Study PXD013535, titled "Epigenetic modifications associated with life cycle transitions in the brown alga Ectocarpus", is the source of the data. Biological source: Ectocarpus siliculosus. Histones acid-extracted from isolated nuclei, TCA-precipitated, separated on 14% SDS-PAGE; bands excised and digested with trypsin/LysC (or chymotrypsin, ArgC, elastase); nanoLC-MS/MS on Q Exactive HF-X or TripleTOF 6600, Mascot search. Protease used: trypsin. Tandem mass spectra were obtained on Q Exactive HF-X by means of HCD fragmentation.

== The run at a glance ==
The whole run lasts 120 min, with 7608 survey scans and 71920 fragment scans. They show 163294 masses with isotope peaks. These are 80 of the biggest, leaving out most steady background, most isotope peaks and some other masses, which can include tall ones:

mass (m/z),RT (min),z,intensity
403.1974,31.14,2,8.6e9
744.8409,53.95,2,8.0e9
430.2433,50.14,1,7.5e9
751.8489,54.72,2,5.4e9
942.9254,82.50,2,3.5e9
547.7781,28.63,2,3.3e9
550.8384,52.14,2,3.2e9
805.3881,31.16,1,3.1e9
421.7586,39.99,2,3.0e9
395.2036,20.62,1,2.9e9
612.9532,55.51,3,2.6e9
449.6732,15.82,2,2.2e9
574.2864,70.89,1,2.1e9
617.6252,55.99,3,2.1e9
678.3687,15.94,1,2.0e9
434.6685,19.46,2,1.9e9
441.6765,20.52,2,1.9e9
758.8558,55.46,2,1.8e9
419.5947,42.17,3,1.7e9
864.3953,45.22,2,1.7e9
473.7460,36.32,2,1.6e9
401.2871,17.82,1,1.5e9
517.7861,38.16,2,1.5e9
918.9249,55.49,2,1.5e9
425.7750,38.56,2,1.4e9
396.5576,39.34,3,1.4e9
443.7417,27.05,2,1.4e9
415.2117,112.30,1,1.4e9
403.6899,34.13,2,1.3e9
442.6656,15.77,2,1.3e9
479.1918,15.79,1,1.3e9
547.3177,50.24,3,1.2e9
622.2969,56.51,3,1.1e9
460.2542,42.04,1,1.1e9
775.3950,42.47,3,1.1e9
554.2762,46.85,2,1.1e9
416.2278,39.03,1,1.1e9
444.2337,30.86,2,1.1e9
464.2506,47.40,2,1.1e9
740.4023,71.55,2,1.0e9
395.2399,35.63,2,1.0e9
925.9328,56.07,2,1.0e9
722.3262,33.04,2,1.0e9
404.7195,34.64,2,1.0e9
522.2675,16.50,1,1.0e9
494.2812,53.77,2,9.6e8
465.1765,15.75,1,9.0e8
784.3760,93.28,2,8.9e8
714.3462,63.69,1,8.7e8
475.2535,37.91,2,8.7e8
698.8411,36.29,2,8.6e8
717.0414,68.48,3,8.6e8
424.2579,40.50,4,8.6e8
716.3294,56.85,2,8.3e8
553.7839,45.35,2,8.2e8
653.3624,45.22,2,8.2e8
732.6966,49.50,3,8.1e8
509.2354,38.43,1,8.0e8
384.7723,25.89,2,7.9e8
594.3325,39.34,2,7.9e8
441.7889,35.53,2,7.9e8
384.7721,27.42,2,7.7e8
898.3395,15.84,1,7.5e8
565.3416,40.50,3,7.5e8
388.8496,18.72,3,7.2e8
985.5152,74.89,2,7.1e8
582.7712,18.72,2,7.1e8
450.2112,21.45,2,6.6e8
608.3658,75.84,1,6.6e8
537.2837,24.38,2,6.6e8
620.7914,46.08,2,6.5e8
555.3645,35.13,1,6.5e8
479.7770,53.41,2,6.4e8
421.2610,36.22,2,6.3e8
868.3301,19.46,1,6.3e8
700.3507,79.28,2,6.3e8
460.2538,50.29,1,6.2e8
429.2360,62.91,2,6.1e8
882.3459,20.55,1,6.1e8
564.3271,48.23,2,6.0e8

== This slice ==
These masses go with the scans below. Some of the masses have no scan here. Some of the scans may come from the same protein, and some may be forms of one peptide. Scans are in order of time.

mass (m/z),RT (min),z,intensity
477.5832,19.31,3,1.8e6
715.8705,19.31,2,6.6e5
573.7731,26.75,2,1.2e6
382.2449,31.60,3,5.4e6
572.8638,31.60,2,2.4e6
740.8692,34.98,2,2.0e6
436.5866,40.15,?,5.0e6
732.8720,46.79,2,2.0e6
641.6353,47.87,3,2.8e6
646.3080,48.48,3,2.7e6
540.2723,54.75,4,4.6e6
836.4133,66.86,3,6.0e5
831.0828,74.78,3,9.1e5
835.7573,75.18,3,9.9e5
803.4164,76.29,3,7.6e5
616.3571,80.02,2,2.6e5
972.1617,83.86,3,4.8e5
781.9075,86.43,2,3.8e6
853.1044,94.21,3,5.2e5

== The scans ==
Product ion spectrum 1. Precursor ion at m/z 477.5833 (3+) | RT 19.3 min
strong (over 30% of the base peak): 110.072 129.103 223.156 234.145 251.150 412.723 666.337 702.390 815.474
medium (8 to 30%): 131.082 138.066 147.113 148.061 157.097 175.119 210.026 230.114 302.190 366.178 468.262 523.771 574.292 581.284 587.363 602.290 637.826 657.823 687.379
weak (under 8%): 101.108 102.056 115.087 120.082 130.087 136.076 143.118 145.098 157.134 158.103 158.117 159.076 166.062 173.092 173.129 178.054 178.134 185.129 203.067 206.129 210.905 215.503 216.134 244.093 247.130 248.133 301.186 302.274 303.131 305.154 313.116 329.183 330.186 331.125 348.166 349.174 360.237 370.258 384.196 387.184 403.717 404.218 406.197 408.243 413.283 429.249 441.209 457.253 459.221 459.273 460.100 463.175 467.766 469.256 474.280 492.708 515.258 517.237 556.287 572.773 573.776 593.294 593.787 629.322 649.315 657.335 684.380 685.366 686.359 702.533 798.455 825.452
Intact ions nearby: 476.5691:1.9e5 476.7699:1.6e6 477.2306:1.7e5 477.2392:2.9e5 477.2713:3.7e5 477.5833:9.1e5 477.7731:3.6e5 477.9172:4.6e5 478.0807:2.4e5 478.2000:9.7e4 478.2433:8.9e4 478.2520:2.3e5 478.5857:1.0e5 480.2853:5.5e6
Fragment annotation: Imm-K 101.108; Imm-E 102.056; a2 129.103; y1-NH3 130.087; y1 147.113; b2 157.097; b2 isotope 158.103; internal DNT-H2O 313.116; internal DNT 331.125; y8-NH3²⁺ 515.258; y8²⁺ 523.771; y9-NH3²⁺ 572.773; y9²⁺ 581.284; y10²⁺ 637.826; y11-H2O²⁺ 657.335; y11-NH3²⁺ 657.823; y11²⁺ 666.337
Proposed sequence: VGIDNTEENRRK
Certainty: strong, 95%
From: fructose-bisphosphate aldolase (FBA1, D7FPZ7)

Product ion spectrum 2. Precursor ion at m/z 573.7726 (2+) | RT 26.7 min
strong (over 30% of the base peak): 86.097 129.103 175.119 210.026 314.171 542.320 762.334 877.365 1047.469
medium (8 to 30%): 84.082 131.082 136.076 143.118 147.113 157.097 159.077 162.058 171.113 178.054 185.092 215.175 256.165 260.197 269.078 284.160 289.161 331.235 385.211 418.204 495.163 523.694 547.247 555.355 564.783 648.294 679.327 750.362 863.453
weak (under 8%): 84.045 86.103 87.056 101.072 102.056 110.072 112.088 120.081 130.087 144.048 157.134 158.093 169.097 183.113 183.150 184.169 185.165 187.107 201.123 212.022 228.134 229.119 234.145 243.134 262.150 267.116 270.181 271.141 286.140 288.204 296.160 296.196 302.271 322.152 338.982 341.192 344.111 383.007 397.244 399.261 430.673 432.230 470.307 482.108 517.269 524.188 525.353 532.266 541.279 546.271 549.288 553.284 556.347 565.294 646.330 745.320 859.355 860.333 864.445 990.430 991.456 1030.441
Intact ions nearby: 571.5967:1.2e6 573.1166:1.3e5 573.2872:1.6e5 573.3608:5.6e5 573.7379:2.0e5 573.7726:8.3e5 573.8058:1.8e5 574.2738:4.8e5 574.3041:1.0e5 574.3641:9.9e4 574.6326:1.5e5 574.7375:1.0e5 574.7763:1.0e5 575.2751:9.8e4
Fragment annotation: Imm-E-H2O 84.045; Imm-L/I 86.097; Imm-N 87.056; Imm-E 102.056; Imm-R-NH3 112.088; a2 129.103; b2 157.097; y1-NH3 158.093; y1 175.119; b3 270.181; internal GID 286.140; y2 289.161; b4 385.211; y3 418.204; y7-NH3²⁺ 430.673; y4 547.247; y5 648.294; y6 762.334; y7-H2O 859.355; y7-NH3 860.333; y7 877.365; y9-NH3 1030.441; y9 1047.469
Proposed sequence: VGIDNTEENR
Certainty: very strong, 99%
From: fructose-bisphosphate aldolase (FBA1, D7FPZ7)

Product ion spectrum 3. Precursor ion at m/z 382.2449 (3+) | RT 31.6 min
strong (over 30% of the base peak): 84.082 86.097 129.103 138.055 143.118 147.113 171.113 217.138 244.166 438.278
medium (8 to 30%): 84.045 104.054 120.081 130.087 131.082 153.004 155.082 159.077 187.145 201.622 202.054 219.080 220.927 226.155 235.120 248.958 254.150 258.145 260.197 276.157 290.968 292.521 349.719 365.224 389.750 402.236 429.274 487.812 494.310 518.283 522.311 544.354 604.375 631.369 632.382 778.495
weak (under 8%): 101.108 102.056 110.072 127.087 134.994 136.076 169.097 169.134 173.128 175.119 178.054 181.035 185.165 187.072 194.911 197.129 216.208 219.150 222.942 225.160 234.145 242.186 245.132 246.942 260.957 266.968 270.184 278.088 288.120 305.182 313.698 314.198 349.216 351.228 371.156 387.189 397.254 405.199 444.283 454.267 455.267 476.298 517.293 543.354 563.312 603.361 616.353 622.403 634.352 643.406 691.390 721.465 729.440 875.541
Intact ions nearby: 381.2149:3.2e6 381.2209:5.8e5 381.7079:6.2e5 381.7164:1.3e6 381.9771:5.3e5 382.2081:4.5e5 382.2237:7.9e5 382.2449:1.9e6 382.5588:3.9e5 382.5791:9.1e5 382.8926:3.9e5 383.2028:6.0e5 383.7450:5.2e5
Fragment annotation: Imm-K-NH3 84.082; Imm-L/I 86.097; Imm-K 101.108; Imm-H 110.072; y1-H2O 129.103; y1-NH3 130.087; a2 143.118; y1 147.113; b2 171.113; a3 242.186; internal VPG 254.150; y2 260.197; b3 270.184; y8³⁺ 292.521; y7²⁺ 389.750; y3 397.254; y8²⁺ 438.278; y4-H2O 476.298; y9²⁺ 487.812; y4 494.310; y10²⁺ 544.354; y5 622.403; y7 778.495; y8 875.541
Proposed sequence: GIVPGVKPHLK
Certainty: very strong, 99%
From: fructose-bisphosphate aldolase (FBA1, D7FPZ7)

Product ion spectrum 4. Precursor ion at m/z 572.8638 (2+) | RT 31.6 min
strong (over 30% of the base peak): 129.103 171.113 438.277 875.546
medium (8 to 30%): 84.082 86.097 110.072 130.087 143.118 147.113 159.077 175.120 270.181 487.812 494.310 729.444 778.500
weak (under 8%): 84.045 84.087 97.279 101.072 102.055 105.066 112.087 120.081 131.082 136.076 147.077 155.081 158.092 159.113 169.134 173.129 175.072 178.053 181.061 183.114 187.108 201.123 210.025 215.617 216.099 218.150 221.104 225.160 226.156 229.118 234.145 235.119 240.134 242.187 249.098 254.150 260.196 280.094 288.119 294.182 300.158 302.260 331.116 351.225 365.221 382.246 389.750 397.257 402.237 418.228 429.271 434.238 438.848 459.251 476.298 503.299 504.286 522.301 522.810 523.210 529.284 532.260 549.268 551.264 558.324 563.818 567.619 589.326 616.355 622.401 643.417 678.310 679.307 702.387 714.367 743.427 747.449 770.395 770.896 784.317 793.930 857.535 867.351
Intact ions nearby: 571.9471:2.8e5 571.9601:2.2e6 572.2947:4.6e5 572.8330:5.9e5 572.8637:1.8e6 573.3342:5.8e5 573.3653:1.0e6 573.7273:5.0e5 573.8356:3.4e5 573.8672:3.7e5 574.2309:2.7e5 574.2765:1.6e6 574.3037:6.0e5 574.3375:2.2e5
Same neutral mass as scan 3, at another charge and at about the same time. Recurring here: that scan's y3, y4, y5, y7, y7²⁺, y8, y8²⁺ and y9²⁺.
Fragment annotation: Imm-K-NH3 84.082; Imm-L/I 86.097; Imm-H 110.072; y1-H2O 129.103; y1-NH3 130.087; a2 143.118; y1 147.113; internal PG 155.081; b2 171.113; internal KP 226.156; internal PH 235.119; a3 242.187; internal VPG 254.150; y2 260.196; b3 270.181; internal PGVK 382.246; y7²⁺ 389.750; y3 397.257; y8²⁺ 438.277; y4-H2O 476.298; y9²⁺ 487.812; y4 494.310; internal PGVKPH 616.355; y5 622.401; y7 778.500; y8 875.546
Proposed sequence: GIVPGVKPHLK
Certainty: very strong, 99%
From: fructose-bisphosphate aldolase (FBA1, D7FPZ7)

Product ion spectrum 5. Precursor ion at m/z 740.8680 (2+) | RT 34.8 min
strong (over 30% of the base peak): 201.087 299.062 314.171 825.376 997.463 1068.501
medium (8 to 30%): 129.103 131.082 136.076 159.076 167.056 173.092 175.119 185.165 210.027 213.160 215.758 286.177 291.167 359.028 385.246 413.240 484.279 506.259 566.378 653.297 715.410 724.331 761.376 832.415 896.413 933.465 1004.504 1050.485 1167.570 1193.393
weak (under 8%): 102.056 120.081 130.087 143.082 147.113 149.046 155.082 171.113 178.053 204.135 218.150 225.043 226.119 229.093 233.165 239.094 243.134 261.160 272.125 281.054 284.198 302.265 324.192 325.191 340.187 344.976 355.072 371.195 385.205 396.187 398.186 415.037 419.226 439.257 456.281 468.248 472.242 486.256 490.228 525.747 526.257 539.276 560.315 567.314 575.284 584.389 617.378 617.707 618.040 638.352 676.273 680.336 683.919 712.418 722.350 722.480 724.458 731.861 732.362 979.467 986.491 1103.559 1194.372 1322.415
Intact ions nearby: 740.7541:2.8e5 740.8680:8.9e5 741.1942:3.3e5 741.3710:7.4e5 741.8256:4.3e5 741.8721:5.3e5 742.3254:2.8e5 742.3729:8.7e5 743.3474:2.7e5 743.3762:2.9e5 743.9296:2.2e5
Fragment annotation: Imm-E 102.056; y1-H2O 129.103; y1-NH3 130.087; y1 147.113; internal VA 171.113; a2 173.092; internal LV-CO 185.165; b2 201.087; y2 204.135; internal LV 213.160; internal EL 243.134; internal LVA 284.198; a3 286.177; y3 291.167; b3 314.171; a4 385.246; b4 413.240; y4 419.226; a5 456.281; b5 484.279; y10-H2O²⁺ 490.228; y5 506.259; y11-H2O²⁺ 525.747; b6-H2O 567.314; y12-H2O²⁺ 575.284; b7-H2O 638.352; y6 653.297; y7 724.331; prec-H2O²⁺ 731.861; prec-NH3²⁺ 732.362; y8-CH4SO 761.376; y8 825.376; y9-CH4SO 832.415; y9 896.413; y10-CH4SO 933.465; y10 997.463; y11-CH4SO 1004.504; y11-H2O 1050.485; y11 1068.501; y12 1167.570
Proposed sequence: AELVATATAM[Oxidation]SQSGK
Certainty: very strong, 99%
From: fructose-bisphosphate aldolase (FBA1, D7FPZ7)

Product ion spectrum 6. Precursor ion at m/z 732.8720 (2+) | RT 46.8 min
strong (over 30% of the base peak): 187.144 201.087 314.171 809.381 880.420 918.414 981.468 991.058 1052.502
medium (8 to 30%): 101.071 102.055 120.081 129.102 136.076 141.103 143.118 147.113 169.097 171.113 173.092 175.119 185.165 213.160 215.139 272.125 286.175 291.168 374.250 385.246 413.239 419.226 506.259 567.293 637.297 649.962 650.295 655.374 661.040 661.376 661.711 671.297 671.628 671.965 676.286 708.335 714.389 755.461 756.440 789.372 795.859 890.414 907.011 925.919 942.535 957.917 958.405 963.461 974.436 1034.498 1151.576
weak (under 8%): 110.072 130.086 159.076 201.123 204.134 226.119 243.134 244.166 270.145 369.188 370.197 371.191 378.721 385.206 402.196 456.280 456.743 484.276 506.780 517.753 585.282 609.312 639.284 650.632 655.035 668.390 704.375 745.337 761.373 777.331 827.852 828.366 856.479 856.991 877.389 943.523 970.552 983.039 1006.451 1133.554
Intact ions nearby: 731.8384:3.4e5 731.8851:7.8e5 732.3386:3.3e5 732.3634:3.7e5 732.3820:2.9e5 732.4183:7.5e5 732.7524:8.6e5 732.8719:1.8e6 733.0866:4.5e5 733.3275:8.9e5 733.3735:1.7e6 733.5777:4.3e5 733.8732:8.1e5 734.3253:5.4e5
Against scan 5, the neutral mass is about 15.99 Da lighter. Recurring here: that scan's b3, b4, b5, y1, y2, y3, y4 and y5. Moved by the same mass: that scan's y6 to 637.297, y7 to 708.335, y8 to 809.381, y9 to 880.420, y10 to 981.468.
Fragment annotation: Imm-Q 101.071; Imm-E 102.055; y1-H2O 129.102; y1-NH3 130.086; internal VA-CO 143.118; y1 147.113; internal VA 171.113; a2 173.092; internal LV-CO 185.165; b2 201.087; y2 204.134; internal LV 213.160; internal EL-CO 215.139; internal EL 243.134; a3 286.175; y3 291.168; b3 314.171; a4 385.246; y4-NH3 402.196; b4 413.239; y4 419.226; a5 456.280; b5 484.276; y5 506.259; y11-H2O²⁺ 517.753; y6 637.297; y7 708.335; y8 809.381; y9 880.420; y10-H2O 963.461; y10 981.468; y11-H2O 1034.498; y11 1052.502; y12-H2O 1133.554; y12 1151.576
Proposed sequence: AELVATATAMSQSGK
Certainty: very strong, 99%
From: fructose-bisphosphate aldolase (FBA1, D7FPZ7)

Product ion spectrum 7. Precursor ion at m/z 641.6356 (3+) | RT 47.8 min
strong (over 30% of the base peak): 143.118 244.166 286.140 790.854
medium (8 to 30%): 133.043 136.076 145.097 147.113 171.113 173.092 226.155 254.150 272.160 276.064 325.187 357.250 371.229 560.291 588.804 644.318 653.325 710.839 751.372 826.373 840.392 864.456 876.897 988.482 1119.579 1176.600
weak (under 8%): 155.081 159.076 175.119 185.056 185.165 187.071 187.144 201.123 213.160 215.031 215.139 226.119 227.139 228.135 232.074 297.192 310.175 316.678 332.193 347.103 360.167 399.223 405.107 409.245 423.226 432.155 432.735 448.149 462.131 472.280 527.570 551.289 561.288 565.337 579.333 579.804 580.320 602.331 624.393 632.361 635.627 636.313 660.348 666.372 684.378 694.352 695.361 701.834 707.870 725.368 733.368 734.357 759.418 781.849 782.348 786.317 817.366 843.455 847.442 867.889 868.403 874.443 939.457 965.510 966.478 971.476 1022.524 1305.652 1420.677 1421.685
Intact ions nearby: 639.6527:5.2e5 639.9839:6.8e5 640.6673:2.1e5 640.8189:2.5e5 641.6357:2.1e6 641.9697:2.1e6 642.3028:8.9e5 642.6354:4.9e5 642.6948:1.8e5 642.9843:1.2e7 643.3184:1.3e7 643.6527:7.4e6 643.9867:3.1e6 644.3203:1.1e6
Fragment annotation: Imm-C(cam) 133.043; a2 143.118; internal TA-CO 145.097; y1 147.113; internal GP 155.081; internal GT 159.076; b2 171.113; internal TA 173.092; internal EG 187.071; internal LT-CO 187.144; internal LT 215.139; internal AC[Carbamidomethyl] 232.074; a3 244.166; b3-H2O 254.150; b3 272.160; internal C[Carbamidomethyl]D 276.064; internal IGD 286.140; b4-H2O 325.187; internal AC[Carbamidomethyl]D 347.103; internal C[Carbamidomethyl]DE 405.107; y3 423.226; y7²⁺ 432.735; internal TAC[Carbamidomethyl]D 448.149; internal C[Carbamidomethyl]DEG 462.131; y10-H2O²⁺ 551.289; y10²⁺ 560.291; y11-H2O²⁺ 579.804; y11²⁺ 588.804; prec-H2O³⁺ 635.627; y12-H2O²⁺ 644.318; y12²⁺ 653.325; y5 694.352; y13-H2O²⁺ 701.834; y13²⁺ 710.839; y6-H2O 733.368; y6 751.372; y14-H2O²⁺ 781.849; y14-NH3²⁺ 782.348; y14²⁺ 790.854; y15-H2O²⁺ 817.366; y15²⁺ 826.373; y7 864.456; y16-H2O²⁺ 867.889; y16²⁺ 876.897; y8 965.510; y9 1022.524; y10 1119.579; y11 1176.600; y12 1305.652; y13 1420.677; y13 isotope 1421.685
Proposed sequence: GLTAC[Carbamidomethyl]DEGPGTIGDRFEK
Certainty: very strong, 99%
From: fructose-bisphosphate aldolase (FBA1, D7FPZ7)

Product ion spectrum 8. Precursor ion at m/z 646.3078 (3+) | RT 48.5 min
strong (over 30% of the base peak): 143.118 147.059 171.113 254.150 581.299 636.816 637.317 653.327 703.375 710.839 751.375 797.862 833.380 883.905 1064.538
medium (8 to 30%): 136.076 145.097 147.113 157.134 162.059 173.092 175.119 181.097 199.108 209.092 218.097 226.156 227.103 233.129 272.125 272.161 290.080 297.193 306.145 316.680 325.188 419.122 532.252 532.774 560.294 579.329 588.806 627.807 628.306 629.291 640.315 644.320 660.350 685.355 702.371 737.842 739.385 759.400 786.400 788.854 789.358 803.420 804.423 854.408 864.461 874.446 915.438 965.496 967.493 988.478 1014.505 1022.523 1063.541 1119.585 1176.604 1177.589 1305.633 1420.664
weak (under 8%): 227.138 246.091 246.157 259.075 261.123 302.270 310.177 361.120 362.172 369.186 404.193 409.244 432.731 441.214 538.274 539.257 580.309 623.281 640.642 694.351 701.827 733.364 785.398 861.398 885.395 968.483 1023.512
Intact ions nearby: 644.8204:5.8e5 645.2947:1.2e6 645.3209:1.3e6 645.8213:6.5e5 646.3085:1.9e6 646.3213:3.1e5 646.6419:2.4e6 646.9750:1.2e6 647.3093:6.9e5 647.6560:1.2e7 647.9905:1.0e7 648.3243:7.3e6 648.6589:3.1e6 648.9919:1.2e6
Compared with scan 7, the neutral mass is about 14.02 Da heavier. Recurring here: that scan's y10, y10²⁺, y11, y11²⁺, y12, y12²⁺, y13 and y13²⁺. Moved by the same mass, divided by the ion's charge: scan 7's y14²⁺ to 797.862, y15²⁺ to 833.380, y16²⁺ to 883.905.
Fragment annotation: a2 143.118; internal TA-CO 145.097; y1 147.113; b2 171.113; internal TA 173.092; internal AC[Propionamide]-CO 218.097; internal AC[Propionamide] 246.091; b3-H2O 254.150; b3 272.161; internal C[Propionamide]D 290.080; b4-H2O 325.188; internal AC[Propionamide]D 361.120; internal C[Propionamide]DE 419.122; y7²⁺ 432.731; y10²⁺ 560.294; y4 579.329; y11²⁺ 588.806; prec-NH3³⁺ 640.642; y12-H2O²⁺ 644.320; y12²⁺ 653.327; y5 694.351; y13-H2O²⁺ 701.827; y13²⁺ 710.839; y6-H2O 733.364; y6 751.375; y14-H2O²⁺ 788.854; y14-NH3²⁺ 789.358; y14²⁺ 797.862; y15²⁺ 833.380; y7 864.461; y16²⁺ 883.905; y8 965.496; y9 1022.523; y10 1119.585; y11 1176.604; y12 1305.633; y13 1420.664
Proposed sequence: GLTAC[Propionamide]DEGPGTIGDRFEK
Certainty: strong, 90%
From: fructose-bisphosphate aldolase (FBA1, D7FPZ7)

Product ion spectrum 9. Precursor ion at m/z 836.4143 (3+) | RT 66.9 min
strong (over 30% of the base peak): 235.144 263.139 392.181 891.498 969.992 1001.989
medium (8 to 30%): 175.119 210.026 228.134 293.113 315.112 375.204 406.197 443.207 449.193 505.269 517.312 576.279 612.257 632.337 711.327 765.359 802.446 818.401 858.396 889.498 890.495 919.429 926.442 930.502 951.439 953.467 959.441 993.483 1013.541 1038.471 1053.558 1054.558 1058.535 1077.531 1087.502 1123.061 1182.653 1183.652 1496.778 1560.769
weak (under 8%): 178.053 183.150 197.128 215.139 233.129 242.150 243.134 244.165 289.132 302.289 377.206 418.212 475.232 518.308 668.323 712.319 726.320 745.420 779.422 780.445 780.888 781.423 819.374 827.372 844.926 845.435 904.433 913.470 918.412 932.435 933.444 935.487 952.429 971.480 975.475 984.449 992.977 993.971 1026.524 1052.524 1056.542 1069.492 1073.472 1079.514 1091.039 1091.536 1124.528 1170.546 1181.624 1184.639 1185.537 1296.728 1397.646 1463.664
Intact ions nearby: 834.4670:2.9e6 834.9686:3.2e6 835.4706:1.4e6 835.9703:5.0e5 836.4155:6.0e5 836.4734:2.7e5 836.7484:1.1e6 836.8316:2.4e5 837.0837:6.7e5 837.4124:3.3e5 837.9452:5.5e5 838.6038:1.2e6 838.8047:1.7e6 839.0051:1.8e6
Fragment annotation: y1 175.119; internal EL-CO 215.139; a2 235.144; internal EL 243.134; b2 263.139; internal C[Carbamidomethyl]K 289.132; internal YE 293.113; internal PGC[Carbamidomethyl] 315.112; b3 392.181; internal YEL 406.197; internal PGC[Carbamidomethyl]K 443.207; b4 505.269; y5 517.312; y6 632.337; y7 745.420; y15²⁺ 780.888; y8 802.446; b7 819.374; y16²⁺ 844.926; y16²⁺ isotope 845.435; y9-NH3 913.470; y9 930.502; y18²⁺ 953.467; y19-CH4SO²⁺ 969.992; y19-H2O²⁺ 992.977; y19-NH3²⁺ 993.483; y19²⁺ 1001.989; y10-CH4SO 1013.541; b9-H2O 1026.524; y20²⁺ 1058.535; y10 1077.531; b20-NH3²⁺ 1087.502; y21²⁺ 1123.061; y15-CH4SO 1496.778; y15 1560.769
Proposed sequence: VYELPGC[Carbamidomethyl]KPGETVM[Oxidation]QGLDSLAAR
Certainty: very strong, 99%
From: fructose-bisphosphate aldolase (FBA1, D7FPZ7)

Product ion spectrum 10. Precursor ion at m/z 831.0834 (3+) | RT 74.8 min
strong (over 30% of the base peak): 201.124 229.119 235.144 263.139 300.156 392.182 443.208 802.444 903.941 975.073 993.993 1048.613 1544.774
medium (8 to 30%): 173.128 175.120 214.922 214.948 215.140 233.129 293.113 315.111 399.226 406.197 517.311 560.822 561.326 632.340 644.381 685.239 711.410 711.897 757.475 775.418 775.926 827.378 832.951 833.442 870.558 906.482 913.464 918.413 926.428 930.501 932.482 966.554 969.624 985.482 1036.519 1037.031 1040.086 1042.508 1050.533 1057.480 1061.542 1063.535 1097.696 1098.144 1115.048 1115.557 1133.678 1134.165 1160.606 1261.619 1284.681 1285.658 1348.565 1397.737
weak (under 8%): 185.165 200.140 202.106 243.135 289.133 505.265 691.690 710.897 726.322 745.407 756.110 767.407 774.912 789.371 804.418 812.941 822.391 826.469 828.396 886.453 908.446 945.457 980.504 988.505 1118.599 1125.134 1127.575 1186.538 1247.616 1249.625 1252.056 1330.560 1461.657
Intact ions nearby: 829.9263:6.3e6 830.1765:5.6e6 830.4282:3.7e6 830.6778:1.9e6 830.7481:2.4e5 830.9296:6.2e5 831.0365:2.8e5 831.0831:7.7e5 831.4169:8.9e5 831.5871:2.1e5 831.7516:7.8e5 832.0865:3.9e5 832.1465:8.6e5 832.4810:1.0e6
Relative to scan 9, this peptide measures about 15.99 Da lighter. Recurring here: that scan's b2, b3, b4, y1, y5, y6, y8 and y9. Moved by the same mass, divided by the ion's charge: that scan's y10 to 1061.542, y15 to 1544.774, y18²⁺ to 945.457, y19²⁺ to 993.993, y20²⁺ to 1050.533.
Fragment annotation: y1 175.120; a2 235.144; b2 263.139; internal PGC[Carbamidomethyl] 315.111; b3 392.182; internal YEL 406.197; internal PGC[Carbamidomethyl]K 443.208; b4 505.265; y5 517.311; y6 632.340; y8 802.444; y17-NH3²⁺ 908.446; y9-NH3 913.464; y9 930.501; y18²⁺ 945.457; y19-NH3²⁺ 985.482; y19²⁺ 993.993; y20²⁺ 1050.533; y10 1061.542; y21²⁺ 1115.048; y21²⁺ isotope 1115.557; y11 1160.606; y15 1544.774
Proposed sequence: VYELPGC[Carbamidomethyl]KPGETVMQGLDSLAAR
Certainty: very strong, 99%
From: fructose-bisphosphate aldolase (FBA1, D7FPZ7)

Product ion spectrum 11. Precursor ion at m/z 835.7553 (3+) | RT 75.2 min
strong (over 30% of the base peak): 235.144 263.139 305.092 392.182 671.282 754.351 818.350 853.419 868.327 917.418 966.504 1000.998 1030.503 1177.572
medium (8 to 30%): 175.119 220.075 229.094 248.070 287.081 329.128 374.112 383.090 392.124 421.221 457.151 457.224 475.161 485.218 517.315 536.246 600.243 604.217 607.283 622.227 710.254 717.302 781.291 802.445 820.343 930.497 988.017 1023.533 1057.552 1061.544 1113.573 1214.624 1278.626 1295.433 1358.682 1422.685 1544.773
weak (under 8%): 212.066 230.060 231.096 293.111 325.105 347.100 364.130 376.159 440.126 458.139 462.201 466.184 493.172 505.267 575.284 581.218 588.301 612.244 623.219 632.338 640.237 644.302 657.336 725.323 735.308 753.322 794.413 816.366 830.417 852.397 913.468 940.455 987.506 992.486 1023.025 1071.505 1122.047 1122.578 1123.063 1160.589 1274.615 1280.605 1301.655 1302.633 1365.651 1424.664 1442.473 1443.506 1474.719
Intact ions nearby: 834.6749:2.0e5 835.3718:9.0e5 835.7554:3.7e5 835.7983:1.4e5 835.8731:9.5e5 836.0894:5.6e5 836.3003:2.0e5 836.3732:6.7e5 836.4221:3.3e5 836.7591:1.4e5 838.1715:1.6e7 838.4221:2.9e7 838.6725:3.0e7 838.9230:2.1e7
Relative to scan 10, this peptide measures about 14.02 Da heavier. Shared peaks include that scan's b4, y1, y5, y6, y8, y9, y10 and y15. Moved by the same mass, divided by the ion's charge: that scan's y19²⁺ to 1000.998, y20²⁺ to 1057.552, y21²⁺ to 1122.047.
Fragment annotation: y1 175.119; a2 235.144; b2 263.139; b3 392.182; internal PGC[Carbamidomethyl]K[Methyl] 457.224; b4 505.267; y5 517.315; y6 632.338; y8 802.445; y9-NH3 913.468; y9 930.497; y19-NH3²⁺ 992.486; y19²⁺ 1000.998; y20²⁺ 1057.552; y10 1061.544; y21²⁺ 1122.047; y15 1544.773
Proposed sequence: VYELPGC[Carbamidomethyl]K[Methyl]PGETVMQGLDSLAAR
Certainty: very strong, 99%
From: fructose-bisphosphate aldolase (FBA1, D7FPZ7)
Another precursor seems to contribute: C[Carbamidomethyl]SGSTFLVFADYM[Oxidation]R (2+, m/z 835.37): b2 248.070; b3 305.092; b4 392.124; y3 485.218; b5 493.172; y4 600.243; b6 640.237; y5 671.282; b7 753.322; y6 818.350; b8 852.397; y7 917.418; y8 1030.503; y9 1177.572; y10 1278.626; y11 1365.651

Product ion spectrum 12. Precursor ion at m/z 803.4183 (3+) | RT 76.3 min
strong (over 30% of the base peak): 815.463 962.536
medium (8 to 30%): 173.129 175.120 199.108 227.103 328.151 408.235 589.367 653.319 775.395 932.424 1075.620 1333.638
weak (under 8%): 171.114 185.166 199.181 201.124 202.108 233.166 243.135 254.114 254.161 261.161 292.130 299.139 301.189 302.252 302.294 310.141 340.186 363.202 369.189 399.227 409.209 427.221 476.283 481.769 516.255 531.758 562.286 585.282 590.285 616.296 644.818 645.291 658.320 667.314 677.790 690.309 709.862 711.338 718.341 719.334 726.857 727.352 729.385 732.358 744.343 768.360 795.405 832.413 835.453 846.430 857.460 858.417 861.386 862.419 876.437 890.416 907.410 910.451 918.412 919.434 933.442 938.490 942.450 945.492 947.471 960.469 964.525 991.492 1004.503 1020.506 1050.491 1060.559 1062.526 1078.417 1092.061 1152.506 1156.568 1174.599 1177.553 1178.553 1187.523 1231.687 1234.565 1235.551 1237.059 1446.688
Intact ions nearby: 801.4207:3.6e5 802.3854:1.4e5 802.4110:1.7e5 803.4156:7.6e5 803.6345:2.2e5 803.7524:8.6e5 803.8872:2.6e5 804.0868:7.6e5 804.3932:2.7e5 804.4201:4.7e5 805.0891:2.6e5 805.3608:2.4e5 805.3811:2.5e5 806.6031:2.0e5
Fragment annotation: internal TV-CO 173.129; y1 175.120; a2 199.108; internal TV 201.124; b2 227.103; internal LF-CO 233.166; internal EL 243.135; internal LF 261.161; internal YQ 292.130; b3-H2O 310.141; b3 328.151; internal PEL 340.186; y3 363.202; y7-H2O²⁺ 399.227; y7²⁺ 408.235; b4-H2O 409.209; b4 427.221; y4 476.283; y8²⁺ 481.769; b9²⁺ 531.758; a5 562.286; y5 589.367; b5 590.285; b12-H2O²⁺ 658.320; b12²⁺ 667.314; b6 718.341; y7 815.463; b7 846.430; b16²⁺ 910.451; y8-NH3 945.492; b8 947.471; y8 962.536; b9 1062.526; y9 1075.620; b10 1177.553; b10 isotope 1178.553; y11 1231.687; b11 1234.565; b12 1333.638; b13 1446.688
Proposed sequence: PETVYQKTDDGVLFPELLTSR
Certainty: very strong, 99%
From: fructose-bisphosphate aldolase (FBA1, D7FPZ7)

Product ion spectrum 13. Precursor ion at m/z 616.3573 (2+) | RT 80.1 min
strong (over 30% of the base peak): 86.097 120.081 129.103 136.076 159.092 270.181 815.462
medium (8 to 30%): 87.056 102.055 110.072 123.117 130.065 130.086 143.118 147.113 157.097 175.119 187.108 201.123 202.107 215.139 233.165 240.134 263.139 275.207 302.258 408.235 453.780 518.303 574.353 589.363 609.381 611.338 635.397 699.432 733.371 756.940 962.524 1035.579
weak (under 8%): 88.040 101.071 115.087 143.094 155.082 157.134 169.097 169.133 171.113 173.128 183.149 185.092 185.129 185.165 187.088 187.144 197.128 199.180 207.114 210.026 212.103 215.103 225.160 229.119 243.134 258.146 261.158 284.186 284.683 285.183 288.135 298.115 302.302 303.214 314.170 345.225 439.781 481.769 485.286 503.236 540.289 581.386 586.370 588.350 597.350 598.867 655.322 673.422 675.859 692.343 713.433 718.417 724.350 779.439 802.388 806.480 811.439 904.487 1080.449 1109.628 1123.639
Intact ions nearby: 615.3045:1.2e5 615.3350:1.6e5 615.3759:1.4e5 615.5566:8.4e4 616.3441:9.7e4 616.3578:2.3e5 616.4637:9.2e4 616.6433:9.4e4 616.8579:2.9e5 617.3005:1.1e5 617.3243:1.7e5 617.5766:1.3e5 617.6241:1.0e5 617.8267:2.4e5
Relative to scan 12, this peptide measures about 1176.53 Da lighter. Shared peaks include scan 12's y1, y5, y7, y7²⁺, y8 and y8²⁺.
Fragment annotation: Imm-L/I 86.097; Imm-E 102.055; Imm-F 120.081; a2 129.103; b2 157.097; y1 175.119; b3 270.181; y7²⁺ 408.235; y8²⁺ 481.769; y5 589.363; y6 718.417; y7 815.462; y8 962.524
Proposed sequence: GVLFPELLTSR
Certainty: very strong, 99%
From: fructose-bisphosphate aldolase (FBA1, D7FPZ7)

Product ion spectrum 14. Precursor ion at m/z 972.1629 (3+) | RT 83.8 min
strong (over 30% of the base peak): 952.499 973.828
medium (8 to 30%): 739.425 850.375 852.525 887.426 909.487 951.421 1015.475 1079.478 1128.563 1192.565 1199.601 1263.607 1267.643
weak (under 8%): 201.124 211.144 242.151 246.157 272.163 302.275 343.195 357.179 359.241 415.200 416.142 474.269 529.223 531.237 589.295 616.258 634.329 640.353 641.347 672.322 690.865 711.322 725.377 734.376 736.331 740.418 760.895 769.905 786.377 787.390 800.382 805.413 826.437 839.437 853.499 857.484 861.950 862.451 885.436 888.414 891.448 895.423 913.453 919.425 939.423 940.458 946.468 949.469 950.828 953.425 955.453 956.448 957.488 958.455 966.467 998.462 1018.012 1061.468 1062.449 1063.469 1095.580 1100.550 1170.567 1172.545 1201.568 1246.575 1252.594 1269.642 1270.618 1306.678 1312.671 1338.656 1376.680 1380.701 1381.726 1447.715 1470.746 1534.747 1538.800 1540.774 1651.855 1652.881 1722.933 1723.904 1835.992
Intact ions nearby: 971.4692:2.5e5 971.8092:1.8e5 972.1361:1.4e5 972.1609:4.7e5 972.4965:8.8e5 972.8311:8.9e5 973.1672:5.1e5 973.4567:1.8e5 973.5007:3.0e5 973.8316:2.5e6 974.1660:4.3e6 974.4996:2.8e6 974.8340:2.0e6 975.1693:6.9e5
Fragment annotation: internal IS 201.124; internal PL 211.144; internal IQ 242.151; y2 246.157; internal ISA 272.163; internal IQT 343.195; internal IGAD 357.179; y3 359.241; y4 474.269; y9-H2O²⁺ 531.237; y5 589.295; b12²⁺ 634.329; b5 640.353; b13²⁺ 690.865; b14-H2O²⁺ 725.377; b14²⁺ 734.376; y6 736.331; b6 739.425; b15-H2O²⁺ 760.895; b15²⁺ 769.905; y7-CH4SO 786.377; b16²⁺ 826.437; y7 850.375; b7 852.525; b17²⁺ 861.950; b17²⁺ isotope 862.451; y8-CH4SO 887.426; b18-H2O²⁺ 909.487; prec-CH4SO³⁺ 950.828; y8 951.421; y9-CH4SO 1015.475; y9-H2O 1061.468; y9-NH3 1062.449; y9 1079.478; b10 1095.580; y10-CH4SO 1128.563; y10 1192.565; y11-CH4SO 1199.601; y11-NH3 1246.575; y11 1263.607; b12 1267.643; b24-H2O²⁺ 1269.642; y12 1376.680; b13 1380.701; y13 1447.715; y14 1534.747; b15 1538.800; b16 1651.855; b17 1722.933; b18 1835.992
Proposed sequence: WRSPLVIGADGDISALAIQTNM[Oxidation]DDLAR
Certainty: very strong, 99%
From: fructose-bisphosphate aldolase (FBA1, D7FPZ7)

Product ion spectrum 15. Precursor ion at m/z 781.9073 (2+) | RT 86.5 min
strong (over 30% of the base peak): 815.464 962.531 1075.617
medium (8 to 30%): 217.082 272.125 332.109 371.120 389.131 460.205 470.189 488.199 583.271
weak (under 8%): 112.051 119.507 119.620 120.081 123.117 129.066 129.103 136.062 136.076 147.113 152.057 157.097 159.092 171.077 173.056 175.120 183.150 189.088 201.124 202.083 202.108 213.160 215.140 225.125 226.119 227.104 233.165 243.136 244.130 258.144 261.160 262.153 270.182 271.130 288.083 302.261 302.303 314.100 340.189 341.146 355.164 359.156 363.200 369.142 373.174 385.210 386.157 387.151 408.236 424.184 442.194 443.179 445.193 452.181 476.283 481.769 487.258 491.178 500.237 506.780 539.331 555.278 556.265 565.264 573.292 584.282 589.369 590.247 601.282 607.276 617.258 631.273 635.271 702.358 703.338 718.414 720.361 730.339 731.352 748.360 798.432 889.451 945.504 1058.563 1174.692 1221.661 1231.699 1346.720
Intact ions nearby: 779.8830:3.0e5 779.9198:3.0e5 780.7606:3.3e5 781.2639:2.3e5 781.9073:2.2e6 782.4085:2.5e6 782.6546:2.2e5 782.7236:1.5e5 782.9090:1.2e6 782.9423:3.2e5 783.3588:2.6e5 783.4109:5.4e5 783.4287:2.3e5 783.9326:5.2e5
Compared with scan 13, this peptide measures about 331.10 Da heavier. Shared peaks include scan 13's y1, y5, y6, y7, y7²⁺, y8 and y8²⁺. Shifted by that mass: scan 13's b2 to 488.199 (b5 here), b3 to 601.282 (b6 here).
Fragment annotation: Imm-F 120.081; internal GV-CO 129.103; internal GV 157.097; internal DG 173.056; y1 175.120; a2 189.088; internal VL 213.160; internal LT 215.140; b2 217.082; internal EL-H2O 225.125; internal PE 227.104; internal LF-CO 233.165; internal EL 243.136; internal LF 261.160; y2 262.153; internal GVL 270.182; internal DGV 272.125; internal DDG 288.083; b3-H2O 314.100; b3 332.109; internal PEL 340.189; y3 363.200; b4-H2O 371.120; internal DGVL 385.210; internal DDGV 387.151; b4 389.131; y7²⁺ 408.236; a5 460.205; b5-H2O 470.189; y4 476.283; y8²⁺ 481.769; internal LFPE 487.258; b5 488.199; a6 573.292; b6-H2O 583.271; y5 589.369; b6 601.282; y6 718.414; a7 720.361; b7-H2O 730.339; b7 748.360; y7-NH3 798.432; y7 815.464; y8-NH3 945.504; y8 962.531; y9 1075.617; y10 1174.692; y11 1231.699
Proposed sequence: TDDGVLFPELLTSR
Certainty: very strong, 99%
From: fructose-bisphosphate aldolase (FBA1, D7FPZ7)

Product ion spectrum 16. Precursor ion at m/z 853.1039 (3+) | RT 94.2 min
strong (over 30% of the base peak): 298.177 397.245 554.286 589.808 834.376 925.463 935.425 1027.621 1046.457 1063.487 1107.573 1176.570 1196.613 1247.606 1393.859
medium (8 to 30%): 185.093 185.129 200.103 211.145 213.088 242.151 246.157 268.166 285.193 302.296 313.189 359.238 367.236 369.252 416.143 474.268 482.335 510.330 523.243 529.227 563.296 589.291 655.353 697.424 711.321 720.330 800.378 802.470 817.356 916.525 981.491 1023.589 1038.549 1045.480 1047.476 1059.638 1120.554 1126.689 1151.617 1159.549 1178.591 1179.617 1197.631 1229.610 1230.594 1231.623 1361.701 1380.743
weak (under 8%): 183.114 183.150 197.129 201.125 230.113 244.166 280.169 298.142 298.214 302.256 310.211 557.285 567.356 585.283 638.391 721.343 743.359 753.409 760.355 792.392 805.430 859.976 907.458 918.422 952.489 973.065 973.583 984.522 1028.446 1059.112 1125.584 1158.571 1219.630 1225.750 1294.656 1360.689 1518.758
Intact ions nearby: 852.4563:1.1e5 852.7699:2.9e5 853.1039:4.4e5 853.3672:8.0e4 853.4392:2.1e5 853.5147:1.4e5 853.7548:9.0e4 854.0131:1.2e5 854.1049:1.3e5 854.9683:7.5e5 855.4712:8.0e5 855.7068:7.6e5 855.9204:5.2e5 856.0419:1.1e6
Fragment annotation: internal IS-H2O 183.114; internal PL-CO 183.150; b2 185.093; internal AL 185.129; internal IS 201.125; internal PL 211.145; internal QT 230.113; internal IQ 242.151; y2 246.157; b3-H2O 280.169; b3 298.177; internal LAI 298.214; internal PLV 310.211; internal AIQ 313.189; y3 359.238; a4 369.252; b4 397.245; y4 474.268; a5 482.335; b5 510.330; y9-H2O²⁺ 523.243; b6 567.356; y5 589.291; b7 638.391; y6 720.330; b8 753.409; y7-NH3 817.356; y7 834.376; b10-H2O 907.458; b10 925.463; y8 935.425; b11 1038.549; y9-H2O 1045.480; y9-NH3 1046.457; y9 1063.487; b12-H2O 1107.573; b12 1125.584; y10-H2O 1158.571; y10-NH3 1159.549; y10 1176.570; b13-H2O 1178.591; b13 1196.613; y11-H2O 1229.610; y11-NH3 1230.594; y11 1247.606; y12 1360.689; y12 isotope 1361.701; b15 1380.743; y14 1518.758
Proposed sequence: SPLVIGADGDISALAIQTNMDDLAR picked at isotope +1
Certainty: very strong, 99%
From: fructose-bisphosphate aldolase (FBA1, D7FPZ7)

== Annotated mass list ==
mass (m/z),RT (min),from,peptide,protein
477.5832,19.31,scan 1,VGIDNTEENRRK,FBA1
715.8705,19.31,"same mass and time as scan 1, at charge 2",VGIDNTEENRRK,FBA1
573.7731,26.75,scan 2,VGIDNTEENR,FBA1
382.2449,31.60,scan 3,GIVPGVKPHLK,FBA1
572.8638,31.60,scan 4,GIVPGVKPHLK,FBA1
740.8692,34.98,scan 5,AELVATATAM[Oxidation]SQSGK,FBA1
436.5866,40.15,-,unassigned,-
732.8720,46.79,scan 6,AELVATATAMSQSGK,FBA1
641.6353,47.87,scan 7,GLTAC[Carbamidomethyl]DEGPGTIGDRFEK,FBA1
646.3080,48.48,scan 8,GLTAC[Propionamide]DEGPGTIGDRFEK,FBA1
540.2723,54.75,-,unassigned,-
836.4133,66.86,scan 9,VYELPGC[Carbamidomethyl]KPGETVM[Oxidation]QGLDSLAAR,FBA1
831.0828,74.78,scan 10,VYELPGC[Carbamidomethyl]KPGETVMQGLDSLAAR,FBA1
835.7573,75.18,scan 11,VYELPGC[Carbamidomethyl]K[Methyl]PGETVMQGLDSLAAR,FBA1
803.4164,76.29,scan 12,PETVYQKTDDGVLFPELLTSR,FBA1
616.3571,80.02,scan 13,GVLFPELLTSR,FBA1
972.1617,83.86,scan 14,WRSPLVIGADGDISALAIQTNM[Oxidation]DDLAR,FBA1
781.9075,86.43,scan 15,TDDGVLFPELLTSR,FBA1
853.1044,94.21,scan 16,SPLVIGADGDISALAIQTNMDDLAR picked at isotope +1,FBA1

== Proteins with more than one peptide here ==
- Scans 1, 2, 3, 4, 5, 6, 7, 8, 9, 10, 11, 12, 13, 14, 15 and 16: 11 peptides of fructose-bisphosphate aldolase (FBA1, D7FPZ7). These scans cover residues 69-113, 135-189 and 203-229 of its 413 residues.